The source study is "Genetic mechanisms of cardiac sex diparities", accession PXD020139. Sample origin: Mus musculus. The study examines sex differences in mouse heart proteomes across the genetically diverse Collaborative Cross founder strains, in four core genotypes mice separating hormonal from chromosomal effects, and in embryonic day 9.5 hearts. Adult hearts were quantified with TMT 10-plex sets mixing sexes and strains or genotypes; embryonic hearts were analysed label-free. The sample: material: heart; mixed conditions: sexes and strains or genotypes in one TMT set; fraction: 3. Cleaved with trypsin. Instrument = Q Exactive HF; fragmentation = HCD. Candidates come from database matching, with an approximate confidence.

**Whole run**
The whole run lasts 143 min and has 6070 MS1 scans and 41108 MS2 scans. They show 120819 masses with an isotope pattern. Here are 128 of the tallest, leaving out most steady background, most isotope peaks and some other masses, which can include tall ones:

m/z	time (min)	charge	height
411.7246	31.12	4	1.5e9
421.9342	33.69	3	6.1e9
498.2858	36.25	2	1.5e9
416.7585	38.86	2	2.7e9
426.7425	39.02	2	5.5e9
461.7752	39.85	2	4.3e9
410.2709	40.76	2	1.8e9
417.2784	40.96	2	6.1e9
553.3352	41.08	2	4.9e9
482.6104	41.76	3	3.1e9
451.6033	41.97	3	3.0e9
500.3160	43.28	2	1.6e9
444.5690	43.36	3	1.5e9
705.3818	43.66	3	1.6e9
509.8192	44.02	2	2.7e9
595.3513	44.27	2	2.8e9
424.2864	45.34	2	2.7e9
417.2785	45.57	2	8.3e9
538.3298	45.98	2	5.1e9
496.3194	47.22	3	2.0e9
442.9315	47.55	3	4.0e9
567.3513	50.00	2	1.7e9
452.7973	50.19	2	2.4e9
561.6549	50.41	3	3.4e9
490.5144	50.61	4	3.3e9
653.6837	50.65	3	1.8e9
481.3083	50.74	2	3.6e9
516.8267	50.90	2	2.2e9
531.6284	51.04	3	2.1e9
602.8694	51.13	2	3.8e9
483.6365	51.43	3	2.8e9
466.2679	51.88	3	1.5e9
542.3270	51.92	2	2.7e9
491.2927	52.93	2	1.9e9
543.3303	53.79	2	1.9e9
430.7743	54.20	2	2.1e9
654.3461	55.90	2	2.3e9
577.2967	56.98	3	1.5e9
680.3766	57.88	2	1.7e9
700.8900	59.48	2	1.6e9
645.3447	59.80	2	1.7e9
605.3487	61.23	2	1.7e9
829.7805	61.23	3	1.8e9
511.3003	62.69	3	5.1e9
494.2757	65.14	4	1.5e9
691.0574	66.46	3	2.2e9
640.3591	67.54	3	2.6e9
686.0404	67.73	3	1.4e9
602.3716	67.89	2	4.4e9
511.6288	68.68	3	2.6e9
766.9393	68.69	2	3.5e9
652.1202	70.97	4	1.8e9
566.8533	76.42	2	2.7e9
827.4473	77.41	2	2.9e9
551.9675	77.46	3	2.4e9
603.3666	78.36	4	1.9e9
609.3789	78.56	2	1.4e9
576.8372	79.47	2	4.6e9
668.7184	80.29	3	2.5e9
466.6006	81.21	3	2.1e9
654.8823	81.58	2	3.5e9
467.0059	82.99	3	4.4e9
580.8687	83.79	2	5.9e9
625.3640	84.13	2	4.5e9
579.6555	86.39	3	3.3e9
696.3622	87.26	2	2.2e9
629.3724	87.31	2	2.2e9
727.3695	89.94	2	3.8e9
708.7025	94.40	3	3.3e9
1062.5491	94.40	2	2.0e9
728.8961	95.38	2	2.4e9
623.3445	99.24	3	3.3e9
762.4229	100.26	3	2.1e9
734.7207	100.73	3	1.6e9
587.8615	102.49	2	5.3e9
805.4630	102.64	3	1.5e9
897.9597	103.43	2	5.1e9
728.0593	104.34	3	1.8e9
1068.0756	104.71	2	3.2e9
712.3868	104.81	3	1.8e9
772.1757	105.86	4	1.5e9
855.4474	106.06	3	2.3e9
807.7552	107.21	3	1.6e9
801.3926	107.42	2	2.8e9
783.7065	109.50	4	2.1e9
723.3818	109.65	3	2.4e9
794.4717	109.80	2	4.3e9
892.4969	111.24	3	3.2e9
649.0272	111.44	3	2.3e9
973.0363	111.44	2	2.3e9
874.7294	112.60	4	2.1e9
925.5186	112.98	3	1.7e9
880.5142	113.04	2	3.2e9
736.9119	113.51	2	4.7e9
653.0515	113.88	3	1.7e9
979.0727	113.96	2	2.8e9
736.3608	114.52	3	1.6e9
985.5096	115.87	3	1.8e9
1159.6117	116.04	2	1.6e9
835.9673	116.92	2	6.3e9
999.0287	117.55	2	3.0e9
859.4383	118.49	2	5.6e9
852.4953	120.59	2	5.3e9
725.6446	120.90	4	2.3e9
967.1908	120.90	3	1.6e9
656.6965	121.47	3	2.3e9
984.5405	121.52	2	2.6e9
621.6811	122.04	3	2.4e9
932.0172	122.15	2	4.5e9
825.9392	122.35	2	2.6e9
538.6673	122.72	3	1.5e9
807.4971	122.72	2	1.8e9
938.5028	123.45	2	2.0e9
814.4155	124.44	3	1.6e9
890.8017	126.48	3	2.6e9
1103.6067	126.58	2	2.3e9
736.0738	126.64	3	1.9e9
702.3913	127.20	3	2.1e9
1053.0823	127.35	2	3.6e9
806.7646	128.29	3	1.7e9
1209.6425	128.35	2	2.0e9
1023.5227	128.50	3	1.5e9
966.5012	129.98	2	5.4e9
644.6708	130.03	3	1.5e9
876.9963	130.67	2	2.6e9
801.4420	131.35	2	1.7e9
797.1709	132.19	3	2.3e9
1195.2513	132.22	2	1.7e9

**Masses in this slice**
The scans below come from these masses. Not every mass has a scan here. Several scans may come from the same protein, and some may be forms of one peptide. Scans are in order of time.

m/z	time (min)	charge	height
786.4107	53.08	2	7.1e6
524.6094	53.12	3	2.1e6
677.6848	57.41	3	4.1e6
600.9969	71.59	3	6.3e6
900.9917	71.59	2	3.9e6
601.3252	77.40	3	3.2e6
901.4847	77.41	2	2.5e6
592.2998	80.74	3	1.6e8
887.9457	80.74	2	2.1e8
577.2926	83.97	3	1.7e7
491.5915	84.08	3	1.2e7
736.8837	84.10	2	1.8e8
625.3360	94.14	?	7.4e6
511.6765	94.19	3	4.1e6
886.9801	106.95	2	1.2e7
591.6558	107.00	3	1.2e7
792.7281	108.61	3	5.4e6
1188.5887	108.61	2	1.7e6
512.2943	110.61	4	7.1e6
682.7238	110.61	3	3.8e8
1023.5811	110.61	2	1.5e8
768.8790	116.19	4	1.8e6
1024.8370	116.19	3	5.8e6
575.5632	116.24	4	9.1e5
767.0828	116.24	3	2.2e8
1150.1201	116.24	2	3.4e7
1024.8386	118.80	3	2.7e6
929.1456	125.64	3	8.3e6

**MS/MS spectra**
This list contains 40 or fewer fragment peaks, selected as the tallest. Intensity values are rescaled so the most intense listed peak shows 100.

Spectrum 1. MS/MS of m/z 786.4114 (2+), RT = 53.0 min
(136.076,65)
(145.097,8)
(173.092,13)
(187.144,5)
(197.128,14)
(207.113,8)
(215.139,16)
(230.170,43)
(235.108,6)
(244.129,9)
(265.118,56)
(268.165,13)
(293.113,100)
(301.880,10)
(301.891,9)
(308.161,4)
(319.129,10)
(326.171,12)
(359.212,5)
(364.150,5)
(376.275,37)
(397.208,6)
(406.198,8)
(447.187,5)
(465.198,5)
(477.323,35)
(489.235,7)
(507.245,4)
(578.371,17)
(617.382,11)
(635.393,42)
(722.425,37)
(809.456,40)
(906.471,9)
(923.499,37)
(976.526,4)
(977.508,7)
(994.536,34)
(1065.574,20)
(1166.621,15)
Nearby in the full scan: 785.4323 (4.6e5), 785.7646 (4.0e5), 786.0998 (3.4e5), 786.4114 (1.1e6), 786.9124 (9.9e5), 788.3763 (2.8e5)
Best hit: YEITAANSSGTTK[TMT6plex]
Probability correct: 0.99
Ions assigned: 293.11: b2+ | 136.08: imm Y | 265.12: a2+ | 230.17: intact tag | 635.39: y4+ | 809.46: y6+ | 722.43: y5+ | 376.28: y1+ | 923.50: y7+ | 477.32: y2+ | 994.54: y8+ | 1065.57: y9+ | 578.37: y3+ | 215.14: IT internal | 1166.62: y10+ | 197.13: IT-H2O internal | 173.09: TA internal | 617.38: y4-H2O+ | 906.47: y7-NH3+ | 244.13: TAA internal | 145.10: TA-CO internal | 406.20: b3+ | 489.24: b4-H2O+ | 977.51: y8-NH3+ | 187.14: IT-CO internal | 976.53: y8-H2O+ | 507.25: b4+

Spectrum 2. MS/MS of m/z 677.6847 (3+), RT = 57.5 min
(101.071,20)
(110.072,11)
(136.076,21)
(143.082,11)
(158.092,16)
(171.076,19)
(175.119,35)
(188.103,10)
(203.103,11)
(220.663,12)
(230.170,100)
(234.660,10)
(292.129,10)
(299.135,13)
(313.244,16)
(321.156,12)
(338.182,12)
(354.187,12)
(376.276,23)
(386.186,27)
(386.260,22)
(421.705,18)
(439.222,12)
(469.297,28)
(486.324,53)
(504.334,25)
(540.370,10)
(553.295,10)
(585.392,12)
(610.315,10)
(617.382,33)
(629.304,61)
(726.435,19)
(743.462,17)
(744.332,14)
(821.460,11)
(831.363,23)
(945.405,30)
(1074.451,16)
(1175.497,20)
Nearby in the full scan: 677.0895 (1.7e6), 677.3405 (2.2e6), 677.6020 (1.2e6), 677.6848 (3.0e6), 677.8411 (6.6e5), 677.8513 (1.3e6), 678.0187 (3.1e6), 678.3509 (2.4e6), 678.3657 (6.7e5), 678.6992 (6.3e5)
Best hit: QK[TMT6plex]VTGLTENSDYQYR
Probability correct: 0.99
Ions assigned: 230.17: intact tag | 629.30: y4+ | 486.32: b2+ | 175.12: y1+ | 945.41: y7+ | 469.30: b2-NH3+ | 831.36: y6+ | 136.08: imm Y | 1175.50: y9+ | 101.07: a1+ | 726.44: b5-NH3+ | 743.46: b5+ | 1074.45: y8+ | 158.09: y1-NH3+ | 744.33: y5+ | 585.39: b3+ | 338.18: y2+ | 321.16: y2-NH3+ | 234.66: b2-H2O++ | 292.13: YQ internal

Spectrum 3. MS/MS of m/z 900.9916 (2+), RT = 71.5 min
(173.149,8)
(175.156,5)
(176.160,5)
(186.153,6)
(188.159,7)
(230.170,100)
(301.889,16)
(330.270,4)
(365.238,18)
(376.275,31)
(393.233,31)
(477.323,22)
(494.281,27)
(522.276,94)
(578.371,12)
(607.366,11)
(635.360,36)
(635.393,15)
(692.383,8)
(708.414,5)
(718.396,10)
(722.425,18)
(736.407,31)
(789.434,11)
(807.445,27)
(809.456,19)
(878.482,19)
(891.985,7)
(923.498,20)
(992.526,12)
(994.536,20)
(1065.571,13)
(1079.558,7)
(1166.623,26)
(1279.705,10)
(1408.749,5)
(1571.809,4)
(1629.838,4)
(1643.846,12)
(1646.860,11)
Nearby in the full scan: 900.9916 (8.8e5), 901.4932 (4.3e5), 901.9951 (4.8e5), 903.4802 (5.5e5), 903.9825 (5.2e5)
Against scan 1, the neutral mass is about 229.16 Da heavier. Recurring here: scan 1's y3+, y4+, y5+, y6+, y7+, y8+, y9+ and y10+. Moved by the same mass: scan 1's b2+ to 522.28, b3+ to 635.36, b4+ to 736.41.
Best hit: [TMT6plex]-YEITAANSSGTTK[TMT6plex]
Probability correct: 0.99
Ions assigned: 230.17: intact tag | 522.28: b2+ | 635.36: b3+ | 393.23: b1+ | 736.41: b4+ | 376.28: y1+ | 807.45: b5+ | 494.28: a2+ | 1166.62: y10+ | 477.32: y2+ | 994.54: y8+ | 923.50: y7+ | 809.46: y6+ | 878.48: b6+ | 365.24: a1+ | 722.43: y5+ | 635.39: y4+ | 1065.57: y9+ | 992.53: b7+ | 578.37: y3+ | 607.37: a3+ | 789.43: b5-H2O+ | 1279.71: y11+ | 718.40: b4-H2O+ | 1079.56: b8+ | 891.99: parent-H2O++ | 1408.75: y12+ | 708.41: a4+

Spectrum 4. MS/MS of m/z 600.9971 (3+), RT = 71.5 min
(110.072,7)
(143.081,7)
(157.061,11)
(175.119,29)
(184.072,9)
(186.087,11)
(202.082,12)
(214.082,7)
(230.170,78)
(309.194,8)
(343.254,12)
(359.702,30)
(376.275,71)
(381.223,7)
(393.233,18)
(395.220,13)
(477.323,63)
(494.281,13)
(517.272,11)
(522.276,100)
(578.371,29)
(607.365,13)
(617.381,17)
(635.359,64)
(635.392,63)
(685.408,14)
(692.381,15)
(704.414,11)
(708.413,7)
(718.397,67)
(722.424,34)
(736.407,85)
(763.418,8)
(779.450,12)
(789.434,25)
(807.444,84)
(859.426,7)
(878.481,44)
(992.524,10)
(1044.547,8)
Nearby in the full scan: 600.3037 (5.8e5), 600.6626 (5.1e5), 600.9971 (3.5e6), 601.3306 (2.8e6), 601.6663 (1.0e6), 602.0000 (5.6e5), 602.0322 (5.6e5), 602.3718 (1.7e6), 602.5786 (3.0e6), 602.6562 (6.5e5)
The same neutral mass as scan 3, in a different charge state and at about the same time. Shared peaks include that scan's b5+, b6+, b7+, y1+, y2+, y3+, y4+ and y5+.
Best hit: [TMT6plex]-YEITAANSSGTTK[TMT6plex]
Probability correct: 0.99
Ions assigned: 522.28: b2+ | 736.41: b4+ | 807.44: b5+ | 230.17: intact tag | 376.28: y1+ | 718.40: b4-H2O+ | 635.36: b3+ | 477.32: y2+ | 635.39: y4+ | 878.48: b6+ | 722.42: y5+ | 578.37: y3+ | 789.43: b5-H2O+ | 393.23: b1+ | 617.38: y4-H2O+ | 494.28: a2+ | 607.37: a3+ | 202.08: NS internal | 779.45: a5+ | 704.41: y5-H2O+ | 186.09: AN internal | 992.52: b7+ | 184.07: NS-H2O internal | 309.19: y4-H2O++ | 708.41: a4+ | 143.08: AA internal

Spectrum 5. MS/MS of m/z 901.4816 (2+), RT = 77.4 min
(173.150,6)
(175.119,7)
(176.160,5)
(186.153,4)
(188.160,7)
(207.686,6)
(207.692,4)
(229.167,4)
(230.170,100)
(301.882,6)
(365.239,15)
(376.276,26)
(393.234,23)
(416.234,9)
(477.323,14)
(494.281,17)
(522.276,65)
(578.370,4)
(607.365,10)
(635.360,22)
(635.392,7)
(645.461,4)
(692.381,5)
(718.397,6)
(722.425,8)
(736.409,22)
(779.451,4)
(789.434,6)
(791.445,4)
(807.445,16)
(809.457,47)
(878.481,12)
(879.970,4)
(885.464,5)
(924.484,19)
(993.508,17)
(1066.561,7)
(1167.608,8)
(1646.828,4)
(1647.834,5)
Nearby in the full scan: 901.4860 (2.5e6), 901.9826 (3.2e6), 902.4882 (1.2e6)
Against scan 4, the neutral mass is about 0.98 Da heavier. Shared peaks include scan 4's b4+, b5+, b6+, y1+, y2+, y3+, y4+ and y5+. Moved by the same mass: scan 4's b7+ to 993.51.
Best hit: [TMT6plex]-YEITAAN[Deamidated]SSGTTK[TMT6plex]
Probability correct: 0.99
Ions assigned: 230.17: intact tag | 522.28: b2+ | 809.46: y6+ | 376.28: y1+ | 393.23: b1+ | 635.36: b3+ | 736.41: b4+ | 924.48: y7+ | 993.51: b7+ | 494.28: a2+ | 807.45: b5+ | 365.24: a1+ | 477.32: y2+ | 878.48: b6+ | 607.37: a3+ | 1167.61: y10+ | 722.43: y5+ | 635.39: y4+ | 1066.56: y9+ | 789.43: b5-H2O+ | 718.40: b4-H2O+ | 578.37: y3+ | 779.45: a5+ | 791.45: y6-H2O+

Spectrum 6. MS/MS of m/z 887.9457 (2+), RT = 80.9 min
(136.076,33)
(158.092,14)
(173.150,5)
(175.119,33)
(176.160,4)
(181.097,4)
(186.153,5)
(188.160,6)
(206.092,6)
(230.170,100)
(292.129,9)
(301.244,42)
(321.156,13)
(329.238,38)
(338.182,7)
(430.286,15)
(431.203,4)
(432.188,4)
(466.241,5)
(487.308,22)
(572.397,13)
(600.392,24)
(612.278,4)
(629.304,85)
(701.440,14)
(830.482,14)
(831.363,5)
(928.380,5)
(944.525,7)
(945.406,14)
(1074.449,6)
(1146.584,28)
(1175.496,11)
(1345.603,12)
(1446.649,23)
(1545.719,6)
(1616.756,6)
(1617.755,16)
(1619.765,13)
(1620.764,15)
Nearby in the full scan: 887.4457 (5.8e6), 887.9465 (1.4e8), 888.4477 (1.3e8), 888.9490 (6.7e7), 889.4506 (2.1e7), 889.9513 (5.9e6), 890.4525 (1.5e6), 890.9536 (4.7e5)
Against scan 2, the neutral mass is about 256.16 Da lighter. Recurring here: scan 2's y1+, y2+, y4+, y6+, y7+, y8+ and y9+. Shifted by that mass: scan 2's b3+ to 329.24 (b1+ here), b5+ to 487.31 (b3+ here).
Best hit: [TMT6plex]-VTGLTENSDYQYR
Probability correct: 0.99
Ions assigned: 230.17: intact tag | 629.30: y4+ | 301.24: a1+ | 329.24: b1+ | 136.08: imm Y | 175.12: y1+ | 1146.58: b9+ | 600.39: b4+ | 1446.65: y12+ | 487.31: b3+ | 430.29: b2+ | 701.44: b5+ | 830.48: b6+ | 158.09: y1-NH3+ | 945.41: y7+ | 572.40: a4+ | 321.16: y2-NH3+ | 1345.60: y11+ | 1175.50: y9+ | 292.13: YQ internal | 944.53: b7+ | 338.18: y2+ | 1074.45: y8+ | 928.38: y7-NH3+ | 466.24: y3+ | 831.36: y6+ | 612.28: y4-NH3+

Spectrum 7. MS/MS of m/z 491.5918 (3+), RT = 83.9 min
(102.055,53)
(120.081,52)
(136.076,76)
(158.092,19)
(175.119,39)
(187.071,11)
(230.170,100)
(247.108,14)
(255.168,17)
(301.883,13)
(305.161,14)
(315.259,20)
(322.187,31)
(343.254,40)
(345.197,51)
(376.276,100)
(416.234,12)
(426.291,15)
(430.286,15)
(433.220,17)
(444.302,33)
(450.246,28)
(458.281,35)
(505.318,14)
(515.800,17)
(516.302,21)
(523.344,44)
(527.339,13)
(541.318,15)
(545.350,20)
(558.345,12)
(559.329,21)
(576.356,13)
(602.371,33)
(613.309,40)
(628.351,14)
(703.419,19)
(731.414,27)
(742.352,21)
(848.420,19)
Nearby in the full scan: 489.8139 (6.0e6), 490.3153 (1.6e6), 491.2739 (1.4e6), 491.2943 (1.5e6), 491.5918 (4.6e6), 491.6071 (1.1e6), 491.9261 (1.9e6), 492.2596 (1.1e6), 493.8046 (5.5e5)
Best hit: [TMT6plex]-LTTGEEYQFR
Probability correct: 0.99
Ions assigned: 230.17: intact tag | 136.08: imm Y | 102.06: imm E | 120.08: imm F | 343.25: b1+ | 613.31: y4+ | 175.12: y1+ | 602.37: b4+ | 444.30: b2+ | 322.19: y2+ | 450.25: y3+ | 731.41: b5+ | 742.35: y5+ | 315.26: a1+ | 545.35: b3+ | 158.09: y1-NH3+ | 703.42: a5+ | 433.22: y3-NH3+ | 426.29: b2-H2O+ | 305.16: y2-NH3+ | 527.34: b3-H2O+ | 187.07: GE internal

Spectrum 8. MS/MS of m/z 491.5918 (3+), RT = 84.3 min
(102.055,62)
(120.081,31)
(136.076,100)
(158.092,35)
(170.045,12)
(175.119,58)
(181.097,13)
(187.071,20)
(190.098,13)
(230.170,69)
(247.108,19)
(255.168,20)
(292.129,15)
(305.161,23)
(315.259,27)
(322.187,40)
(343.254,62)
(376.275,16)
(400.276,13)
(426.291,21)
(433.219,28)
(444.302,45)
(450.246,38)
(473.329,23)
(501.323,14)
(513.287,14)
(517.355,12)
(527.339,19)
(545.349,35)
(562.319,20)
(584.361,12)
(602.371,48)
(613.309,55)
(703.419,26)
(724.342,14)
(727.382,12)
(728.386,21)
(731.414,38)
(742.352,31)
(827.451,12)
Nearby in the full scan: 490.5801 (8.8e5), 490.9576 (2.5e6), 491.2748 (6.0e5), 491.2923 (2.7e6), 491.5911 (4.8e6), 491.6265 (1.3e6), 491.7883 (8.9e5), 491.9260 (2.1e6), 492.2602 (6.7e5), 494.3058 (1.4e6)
Same precursor as scan 7 and at about the same time. Recurring here: scan 7's b3+, b4+, b5+, y1+, y2+, y3+, y4+ and y5+.
Best hit: [TMT6plex]-LTTGEEYQFR
Probability correct: 0.99
Ions assigned: 136.08: imm Y | 230.17: intact tag | 102.06: imm E | 343.25: b1+ | 175.12: y1+ | 613.31: y4+ | 602.37: b4+ | 444.30: b2+ | 322.19: y2+ | 731.41: b5+ | 450.25: y3+ | 545.35: b3+ | 158.09: y1-NH3+ | 742.35: y5+ | 120.08: imm F | 433.22: y3-NH3+ | 315.26: a1+ | 703.42: a5+ | 305.16: y2-NH3+ | 426.29: b2-H2O+ | 187.07: GE internal | 527.34: b3-H2O+ | 292.13: YQ internal | 724.34: y5-H2O+ | 584.36: b4-H2O+ | 517.36: a3+

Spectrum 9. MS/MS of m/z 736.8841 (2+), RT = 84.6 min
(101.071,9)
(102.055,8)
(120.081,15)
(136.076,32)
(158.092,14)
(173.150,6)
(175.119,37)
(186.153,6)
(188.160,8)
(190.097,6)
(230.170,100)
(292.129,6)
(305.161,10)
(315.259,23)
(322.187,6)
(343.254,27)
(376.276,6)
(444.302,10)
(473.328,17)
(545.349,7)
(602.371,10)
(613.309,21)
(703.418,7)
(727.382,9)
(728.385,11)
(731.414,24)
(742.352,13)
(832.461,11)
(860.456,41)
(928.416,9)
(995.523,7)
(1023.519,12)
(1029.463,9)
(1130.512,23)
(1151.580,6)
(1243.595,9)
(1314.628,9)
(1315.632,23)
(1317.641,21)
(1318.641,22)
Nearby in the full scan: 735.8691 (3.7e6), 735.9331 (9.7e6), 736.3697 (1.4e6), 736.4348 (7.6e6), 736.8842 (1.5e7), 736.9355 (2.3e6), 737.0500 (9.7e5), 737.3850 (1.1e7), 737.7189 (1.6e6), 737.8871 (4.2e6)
Same neutral mass as scan 7, in a different charge state. Shared peaks include that scan's b2+, b3+, b4+, b5+, y1+, y2+, y4+ and y5+.
Best hit: [TMT6plex]-LTTGEEYQFR
Probability correct: 0.99
Ions assigned: 230.17: intact tag | 860.46: b6+ | 175.12: y1+ | 136.08: imm Y | 343.25: b1+ | 731.41: b5+ | 1130.51: y9+ | 315.26: a1+ | 613.31: y4+ | 120.08: imm F | 158.09: y1-NH3+ | 742.35: y5+ | 1023.52: b7+ | 832.46: a6+ | 602.37: b4+ | 444.30: b2+ | 305.16: y2-NH3+ | 928.42: y7+ | 1029.46: y8+ | 101.07: imm Q | 102.06: imm E | 995.52: a7+ | 545.35: b3+ | 703.42: a5+ | 292.13: YQ internal | 322.19: y2+ | 1151.58: b8+

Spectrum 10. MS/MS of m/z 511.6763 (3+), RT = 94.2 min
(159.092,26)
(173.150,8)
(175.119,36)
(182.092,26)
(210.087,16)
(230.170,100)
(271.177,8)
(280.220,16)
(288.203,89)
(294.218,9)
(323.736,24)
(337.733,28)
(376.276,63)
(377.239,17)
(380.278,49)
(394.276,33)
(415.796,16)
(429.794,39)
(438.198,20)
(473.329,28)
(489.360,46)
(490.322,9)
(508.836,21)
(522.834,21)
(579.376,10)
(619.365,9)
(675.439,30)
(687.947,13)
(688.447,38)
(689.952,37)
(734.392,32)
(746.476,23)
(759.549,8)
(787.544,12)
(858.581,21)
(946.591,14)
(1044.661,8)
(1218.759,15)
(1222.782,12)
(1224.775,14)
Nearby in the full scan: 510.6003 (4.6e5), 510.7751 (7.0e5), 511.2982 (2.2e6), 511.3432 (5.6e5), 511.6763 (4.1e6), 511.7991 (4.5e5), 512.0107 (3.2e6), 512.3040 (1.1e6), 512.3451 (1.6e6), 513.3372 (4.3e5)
Best hit: [TMT6plex]-K[TMT6plex]SLAWLK[TMT6plex]
Probability correct: 0.99
Ions assigned: 230.17: intact tag | 376.28: y1+ | 489.36: y2+ | 429.79: b4++ | 394.28: b3++ | 675.44: y3+ | 337.73: b2++ | 159.09: imm W | 746.48: y4+ | 858.58: b4+ | 522.83: b5++ | 946.59: y6+ | 787.54: b3+ | 579.38: b6++ | 294.22: b1++ | 759.55: a3+ | 1044.66: b5+

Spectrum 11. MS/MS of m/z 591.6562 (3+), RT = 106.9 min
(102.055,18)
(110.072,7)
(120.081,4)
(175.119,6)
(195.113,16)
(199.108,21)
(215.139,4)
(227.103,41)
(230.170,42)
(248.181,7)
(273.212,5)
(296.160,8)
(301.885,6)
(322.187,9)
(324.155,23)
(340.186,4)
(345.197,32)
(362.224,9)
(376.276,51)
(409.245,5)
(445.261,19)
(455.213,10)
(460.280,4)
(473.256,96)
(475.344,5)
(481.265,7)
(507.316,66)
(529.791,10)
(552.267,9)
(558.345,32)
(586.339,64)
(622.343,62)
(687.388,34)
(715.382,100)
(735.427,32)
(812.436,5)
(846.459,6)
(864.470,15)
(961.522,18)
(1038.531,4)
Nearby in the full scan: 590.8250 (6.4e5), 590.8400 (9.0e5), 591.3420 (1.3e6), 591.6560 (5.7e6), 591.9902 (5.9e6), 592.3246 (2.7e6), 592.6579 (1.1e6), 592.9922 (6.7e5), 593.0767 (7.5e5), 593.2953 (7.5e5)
Best hit: [TMT6plex]-DQLEPPEIDMK[TMT6plex]
Probability correct: 0.99
Ions assigned: 715.38: b4+ | 473.26: b2+ | 507.32: y2+ | 586.34: b3+ | 622.34: y3+ | 376.28: y1+ | 230.17: intact tag | 227.10: EP internal | 687.39: a4+ | 558.35: a3+ | 345.20: b1+ | 735.43: y4+ | 324.16: EPP internal | 199.11: EP-CO internal | 445.26: a2+ | 961.52: y6+ | 102.06: imm E | 195.11: PP internal | 864.47: y5+ | 455.21: PEID internal | 529.79: y7++ | 552.27: PPEID internal | 481.27: y6++ | 846.46: y5-H2O+ | 812.44: b5+ | 1038.53: b7+ | 340.19: LEP internal

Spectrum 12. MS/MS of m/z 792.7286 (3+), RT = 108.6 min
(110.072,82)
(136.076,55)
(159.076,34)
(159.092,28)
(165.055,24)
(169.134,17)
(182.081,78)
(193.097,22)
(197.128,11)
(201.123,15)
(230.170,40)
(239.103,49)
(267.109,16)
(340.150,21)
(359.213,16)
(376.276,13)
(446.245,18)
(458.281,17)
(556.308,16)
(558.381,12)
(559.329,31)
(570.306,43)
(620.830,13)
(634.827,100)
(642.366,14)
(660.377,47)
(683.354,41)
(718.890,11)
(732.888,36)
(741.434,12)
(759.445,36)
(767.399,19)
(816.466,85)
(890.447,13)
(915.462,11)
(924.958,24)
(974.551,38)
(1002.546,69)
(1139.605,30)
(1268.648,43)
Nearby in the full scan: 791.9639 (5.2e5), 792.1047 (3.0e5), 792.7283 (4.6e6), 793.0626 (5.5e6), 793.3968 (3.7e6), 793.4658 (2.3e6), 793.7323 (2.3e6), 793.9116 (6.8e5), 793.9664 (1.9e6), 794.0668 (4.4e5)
Best hit: [TMT6plex]-ESITVGWHEPVSNGGSAVTGY
Probability correct: 0.99
Ions assigned: 634.83: b9++ | 816.47: b6+ | 110.07: imm H | 182.08: y1+ | 1002.55: b7+ | 136.08: imm Y | 239.10: y2+ | 660.38: b4+ | 1268.65: b9+ | 570.31: b8++ | 683.35: b10++ | 230.17: intact tag | 974.55: a7+ | 759.45: b5+ | 732.89: b11++ | 159.08: SA internal | 559.33: b3+ | 1139.61: b8+ | 159.09: imm W | 924.96: b16-H2O++ | 340.15: y3+ | 767.40: b12-H2O++ | 446.25: b2+ | 169.13: PV-CO internal | 267.11: HE internal | 359.21: b1+ | 201.12: SI internal | 642.37: b4-H2O+ | 890.45: b15++ | 741.43: b5-H2O+ | 197.13: PV internal

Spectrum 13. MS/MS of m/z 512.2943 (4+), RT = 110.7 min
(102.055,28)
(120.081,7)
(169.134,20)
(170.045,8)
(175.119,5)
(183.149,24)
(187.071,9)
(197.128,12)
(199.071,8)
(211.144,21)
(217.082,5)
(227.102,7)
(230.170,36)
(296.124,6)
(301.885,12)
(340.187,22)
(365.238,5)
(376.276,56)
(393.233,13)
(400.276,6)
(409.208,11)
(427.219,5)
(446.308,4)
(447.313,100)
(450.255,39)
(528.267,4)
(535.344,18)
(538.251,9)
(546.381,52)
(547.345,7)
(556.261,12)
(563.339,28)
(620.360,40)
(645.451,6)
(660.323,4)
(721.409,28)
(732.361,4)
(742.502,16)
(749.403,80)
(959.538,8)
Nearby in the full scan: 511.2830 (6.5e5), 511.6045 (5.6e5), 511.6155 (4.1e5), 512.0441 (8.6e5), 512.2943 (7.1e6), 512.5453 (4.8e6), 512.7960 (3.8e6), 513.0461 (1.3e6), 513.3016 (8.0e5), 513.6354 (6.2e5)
Best hit: [TMT6plex]-YGIGEPLESEPVVAK[TMT6plex]
Probability correct: 0.99
Ions assigned: 447.31: y2+ | 749.40: b5+ | 376.28: y1+ | 546.38: y3+ | 620.36: b4+ | 450.26: b2+ | 230.17: intact tag | 563.34: b3+ | 721.41: a5+ | 102.06: imm E | 183.15: PL-CO internal | 340.19: EPL internal | 211.14: PL internal | 169.13: PV-CO internal | 535.34: a3+ | 742.50: y5+ | 393.23: b1+ | 197.13: PV internal | 556.26: PLESE internal | 187.07: GE internal | 199.07: ES-H2O internal | 959.54: b7+ | 227.10: EP internal | 645.45: y4+ | 427.22: PLES internal | 365.24: a1+ | 217.08: ES internal

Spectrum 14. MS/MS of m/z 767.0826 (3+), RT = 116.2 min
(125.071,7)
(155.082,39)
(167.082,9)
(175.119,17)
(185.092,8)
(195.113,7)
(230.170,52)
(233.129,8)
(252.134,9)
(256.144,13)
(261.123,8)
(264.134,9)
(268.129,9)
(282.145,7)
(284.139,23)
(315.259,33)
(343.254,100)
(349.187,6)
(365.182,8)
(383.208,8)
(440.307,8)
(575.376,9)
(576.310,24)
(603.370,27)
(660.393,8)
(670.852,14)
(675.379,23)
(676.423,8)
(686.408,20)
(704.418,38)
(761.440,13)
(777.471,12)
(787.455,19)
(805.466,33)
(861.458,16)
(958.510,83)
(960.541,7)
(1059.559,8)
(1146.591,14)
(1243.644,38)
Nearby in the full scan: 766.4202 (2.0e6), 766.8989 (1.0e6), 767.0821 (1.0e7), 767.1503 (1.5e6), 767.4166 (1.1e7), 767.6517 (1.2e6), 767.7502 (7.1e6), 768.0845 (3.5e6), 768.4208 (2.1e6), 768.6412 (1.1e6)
Best hit: [TMT6plex]-LPYTTPGPPSTPWVSNVTR
Probability correct: 0.99
Ions assigned: 343.25: b1+ | 958.51: y8+ | 230.17: intact tag | 155.08: PG internal | 1243.64: y11+ | 704.42: b4+ | 315.26: a1+ | 805.47: b5+ | 603.37: b3+ | 576.31: y5+ | 675.38: y6+ | 284.14: PW internal | 686.41: b4-H2O+ | 787.46: b5-H2O+ | 175.12: y1+ | 861.46: y7+ | 670.85: y12++ | 1146.59: y10+ | 256.14: PW-CO internal | 777.47: a5+ | 252.13: PGP internal | 575.38: a3+ | 264.13: PPS-H2O internal | 167.08: PS-H2O internal | 261.12: PY internal | 185.09: PS internal | 233.13: PY-CO internal | 383.21: PWV internal | 1059.56: y9+ | 440.31: b2+ | 676.42: a4+ | 282.15: PPS internal | 195.11: PP internal | 349.19: PGPP internal

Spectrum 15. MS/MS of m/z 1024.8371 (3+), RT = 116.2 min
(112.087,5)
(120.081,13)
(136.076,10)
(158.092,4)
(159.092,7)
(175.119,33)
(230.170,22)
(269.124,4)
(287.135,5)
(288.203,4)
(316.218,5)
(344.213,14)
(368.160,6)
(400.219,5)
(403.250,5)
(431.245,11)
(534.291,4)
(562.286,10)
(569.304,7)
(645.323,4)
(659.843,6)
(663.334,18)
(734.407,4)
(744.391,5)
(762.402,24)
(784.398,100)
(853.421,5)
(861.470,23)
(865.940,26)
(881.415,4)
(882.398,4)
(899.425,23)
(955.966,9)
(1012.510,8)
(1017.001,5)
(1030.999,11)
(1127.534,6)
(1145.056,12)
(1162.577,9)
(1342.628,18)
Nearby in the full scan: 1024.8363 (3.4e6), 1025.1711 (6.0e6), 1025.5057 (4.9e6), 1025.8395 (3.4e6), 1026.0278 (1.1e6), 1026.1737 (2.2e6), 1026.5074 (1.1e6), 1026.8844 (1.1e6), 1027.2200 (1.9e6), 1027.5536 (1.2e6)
Best hit: [TMT6plex]-NSMTVVWDRPTVDGGSEIN[Deamidated]GYFLER
Probability correct: 0.99
Ions assigned: 784.40: y6+ | 175.12: y1+ | 865.94: b13++ | 762.40: b5+ | 861.47: b6+ | 899.43: y7+ | 230.17: intact tag | 663.33: b4+ | 1342.63: y12+ | 344.21: b1+ | 120.08: imm F | 1145.06: b19++ | 1031.00: b17++ | 431.25: b2+ | 136.08: imm Y | 562.29: b3+ | 1162.58: b8+ | 955.97: y17++ | 1012.51: y8+ | 159.09: imm W | 659.84: b9++ | 368.16: GYF internal | 316.22: a1+ | 400.22: y3-NH3+ | 403.25: a2+ | 112.09: imm R-NH3 | 744.39: b5-H2O+ | 287.14: y2-NH3+ | 645.32: b4-H2O+ | 734.41: a5+ | 158.09: y1-NH3+ | 882.40: y7-NH3+ | 881.42: y7-H2O+ | 534.29: a3+

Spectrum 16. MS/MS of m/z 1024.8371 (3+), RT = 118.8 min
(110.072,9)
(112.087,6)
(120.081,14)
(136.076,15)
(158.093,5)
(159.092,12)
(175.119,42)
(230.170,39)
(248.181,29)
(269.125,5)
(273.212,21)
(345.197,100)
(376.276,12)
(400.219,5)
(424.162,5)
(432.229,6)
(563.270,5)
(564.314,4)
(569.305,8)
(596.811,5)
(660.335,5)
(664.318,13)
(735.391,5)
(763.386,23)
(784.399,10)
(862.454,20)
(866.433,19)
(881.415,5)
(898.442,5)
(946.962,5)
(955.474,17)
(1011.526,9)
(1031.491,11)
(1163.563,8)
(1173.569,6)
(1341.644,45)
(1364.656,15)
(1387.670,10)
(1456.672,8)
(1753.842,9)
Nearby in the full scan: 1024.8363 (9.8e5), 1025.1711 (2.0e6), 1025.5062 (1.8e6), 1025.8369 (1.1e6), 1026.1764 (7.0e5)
Best hit: [TMT6plex]-N[Deamidated]SMTVVWDRPTVDGGSEINGYFLER
Probability correct: 0.99
Ions assigned: 345.20: b1+ | 1341.64: y12+ | 175.12: y1+ | 230.17: intact tag | 763.39: b5+ | 862.45: b6+ | 866.43: b13++ | 955.47: y17++ | 1364.66: y24++ | 136.08: imm Y | 120.08: imm F | 664.32: b4+ | 159.09: imm W | 1031.49: b17++ | 784.40: y6+ | 1753.84: y16+ | 1011.53: y8+ | 1163.56: b8+ | 1456.67: y13+ | 112.09: imm R-NH3 | 432.23: b2+ | 1173.57: b20++ | 946.96: y17-NH3++ | 158.09: y1-NH3+ | 660.34: b9++ | 563.27: b3+ | 898.44: y7+ | 400.22: y3-NH3+ | 881.42: y7-NH3+ | 735.39: a5+ | 564.31: y4+

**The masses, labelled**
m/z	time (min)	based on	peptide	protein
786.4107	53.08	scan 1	YEITAANSSGTTK[TMT6plex]	Ttn
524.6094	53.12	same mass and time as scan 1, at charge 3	YEITAANSSGTTK[TMT6plex]	Ttn
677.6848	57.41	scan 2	QK[TMT6plex]VTGLTENSDYQYR	Ttn
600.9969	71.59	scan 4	[TMT6plex]-YEITAANSSGTTK[TMT6plex]	Ttn
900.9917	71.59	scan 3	[TMT6plex]-YEITAANSSGTTK[TMT6plex]	Ttn
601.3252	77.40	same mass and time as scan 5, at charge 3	[TMT6plex]-YEITAAN[Deamidated]SSGTTK[TMT6plex]	Ttn
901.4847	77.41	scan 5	[TMT6plex]-YEITAAN[Deamidated]SSGTTK[TMT6plex]	Ttn
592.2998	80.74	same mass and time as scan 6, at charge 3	[TMT6plex]-VTGLTENSDYQYR	Ttn
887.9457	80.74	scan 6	[TMT6plex]-VTGLTENSDYQYR	Ttn
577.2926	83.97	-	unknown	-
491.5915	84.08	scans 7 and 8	[TMT6plex]-LTTGEEYQFR	Ttn
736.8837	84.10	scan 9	[TMT6plex]-LTTGEEYQFR	Ttn
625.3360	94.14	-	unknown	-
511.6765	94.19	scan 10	[TMT6plex]-K[TMT6plex]SLAWLK[TMT6plex]	Ttn
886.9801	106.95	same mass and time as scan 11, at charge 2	[TMT6plex]-DQLEPPEIDMK[TMT6plex]	Ttn
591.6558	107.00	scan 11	[TMT6plex]-DQLEPPEIDMK[TMT6plex]	Ttn
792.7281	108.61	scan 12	[TMT6plex]-ESITVGWHEPVSNGGSAVTGY	Ttn
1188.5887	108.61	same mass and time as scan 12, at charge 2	[TMT6plex]-ESITVGWHEPVSNGGSAVTGY	Ttn
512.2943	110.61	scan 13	[TMT6plex]-YGIGEPLESEPVVAK[TMT6plex]	Ttn
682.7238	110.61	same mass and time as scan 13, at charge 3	[TMT6plex]-YGIGEPLESEPVVAK[TMT6plex]	Ttn
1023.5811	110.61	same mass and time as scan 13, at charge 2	[TMT6plex]-YGIGEPLESEPVVAK[TMT6plex]	Ttn
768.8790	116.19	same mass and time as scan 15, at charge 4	[TMT6plex]-NSMTVVWDRPTVDGGSEIN[Deamidated]GYFLER	Ttn
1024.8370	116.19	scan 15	[TMT6plex]-NSMTVVWDRPTVDGGSEIN[Deamidated]GYFLER	Ttn
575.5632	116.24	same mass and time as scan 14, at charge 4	[TMT6plex]-LPYTTPGPPSTPWVSNVTR	Ttn
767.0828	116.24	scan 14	[TMT6plex]-LPYTTPGPPSTPWVSNVTR	Ttn
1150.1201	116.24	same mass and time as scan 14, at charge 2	[TMT6plex]-LPYTTPGPPSTPWVSNVTR	Ttn
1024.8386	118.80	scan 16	[TMT6plex]-N[Deamidated]SMTVVWDRPTVDGGSEINGYFLER	Ttn
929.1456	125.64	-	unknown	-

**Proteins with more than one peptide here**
- Scans 1, 2, 3, 4, 5, 6, 7, 8, 9, 10, 11, 12, 13, 14, 15 and 16: 10 peptides of Titin (Ttn, A2ASS6). These scans cover residues 28258-28268, 28336-28348, 28423-28432, 28454-28493, 28835-28849, 28869-28893, 28897-28903 and 28914-28928 of its 35213 residues.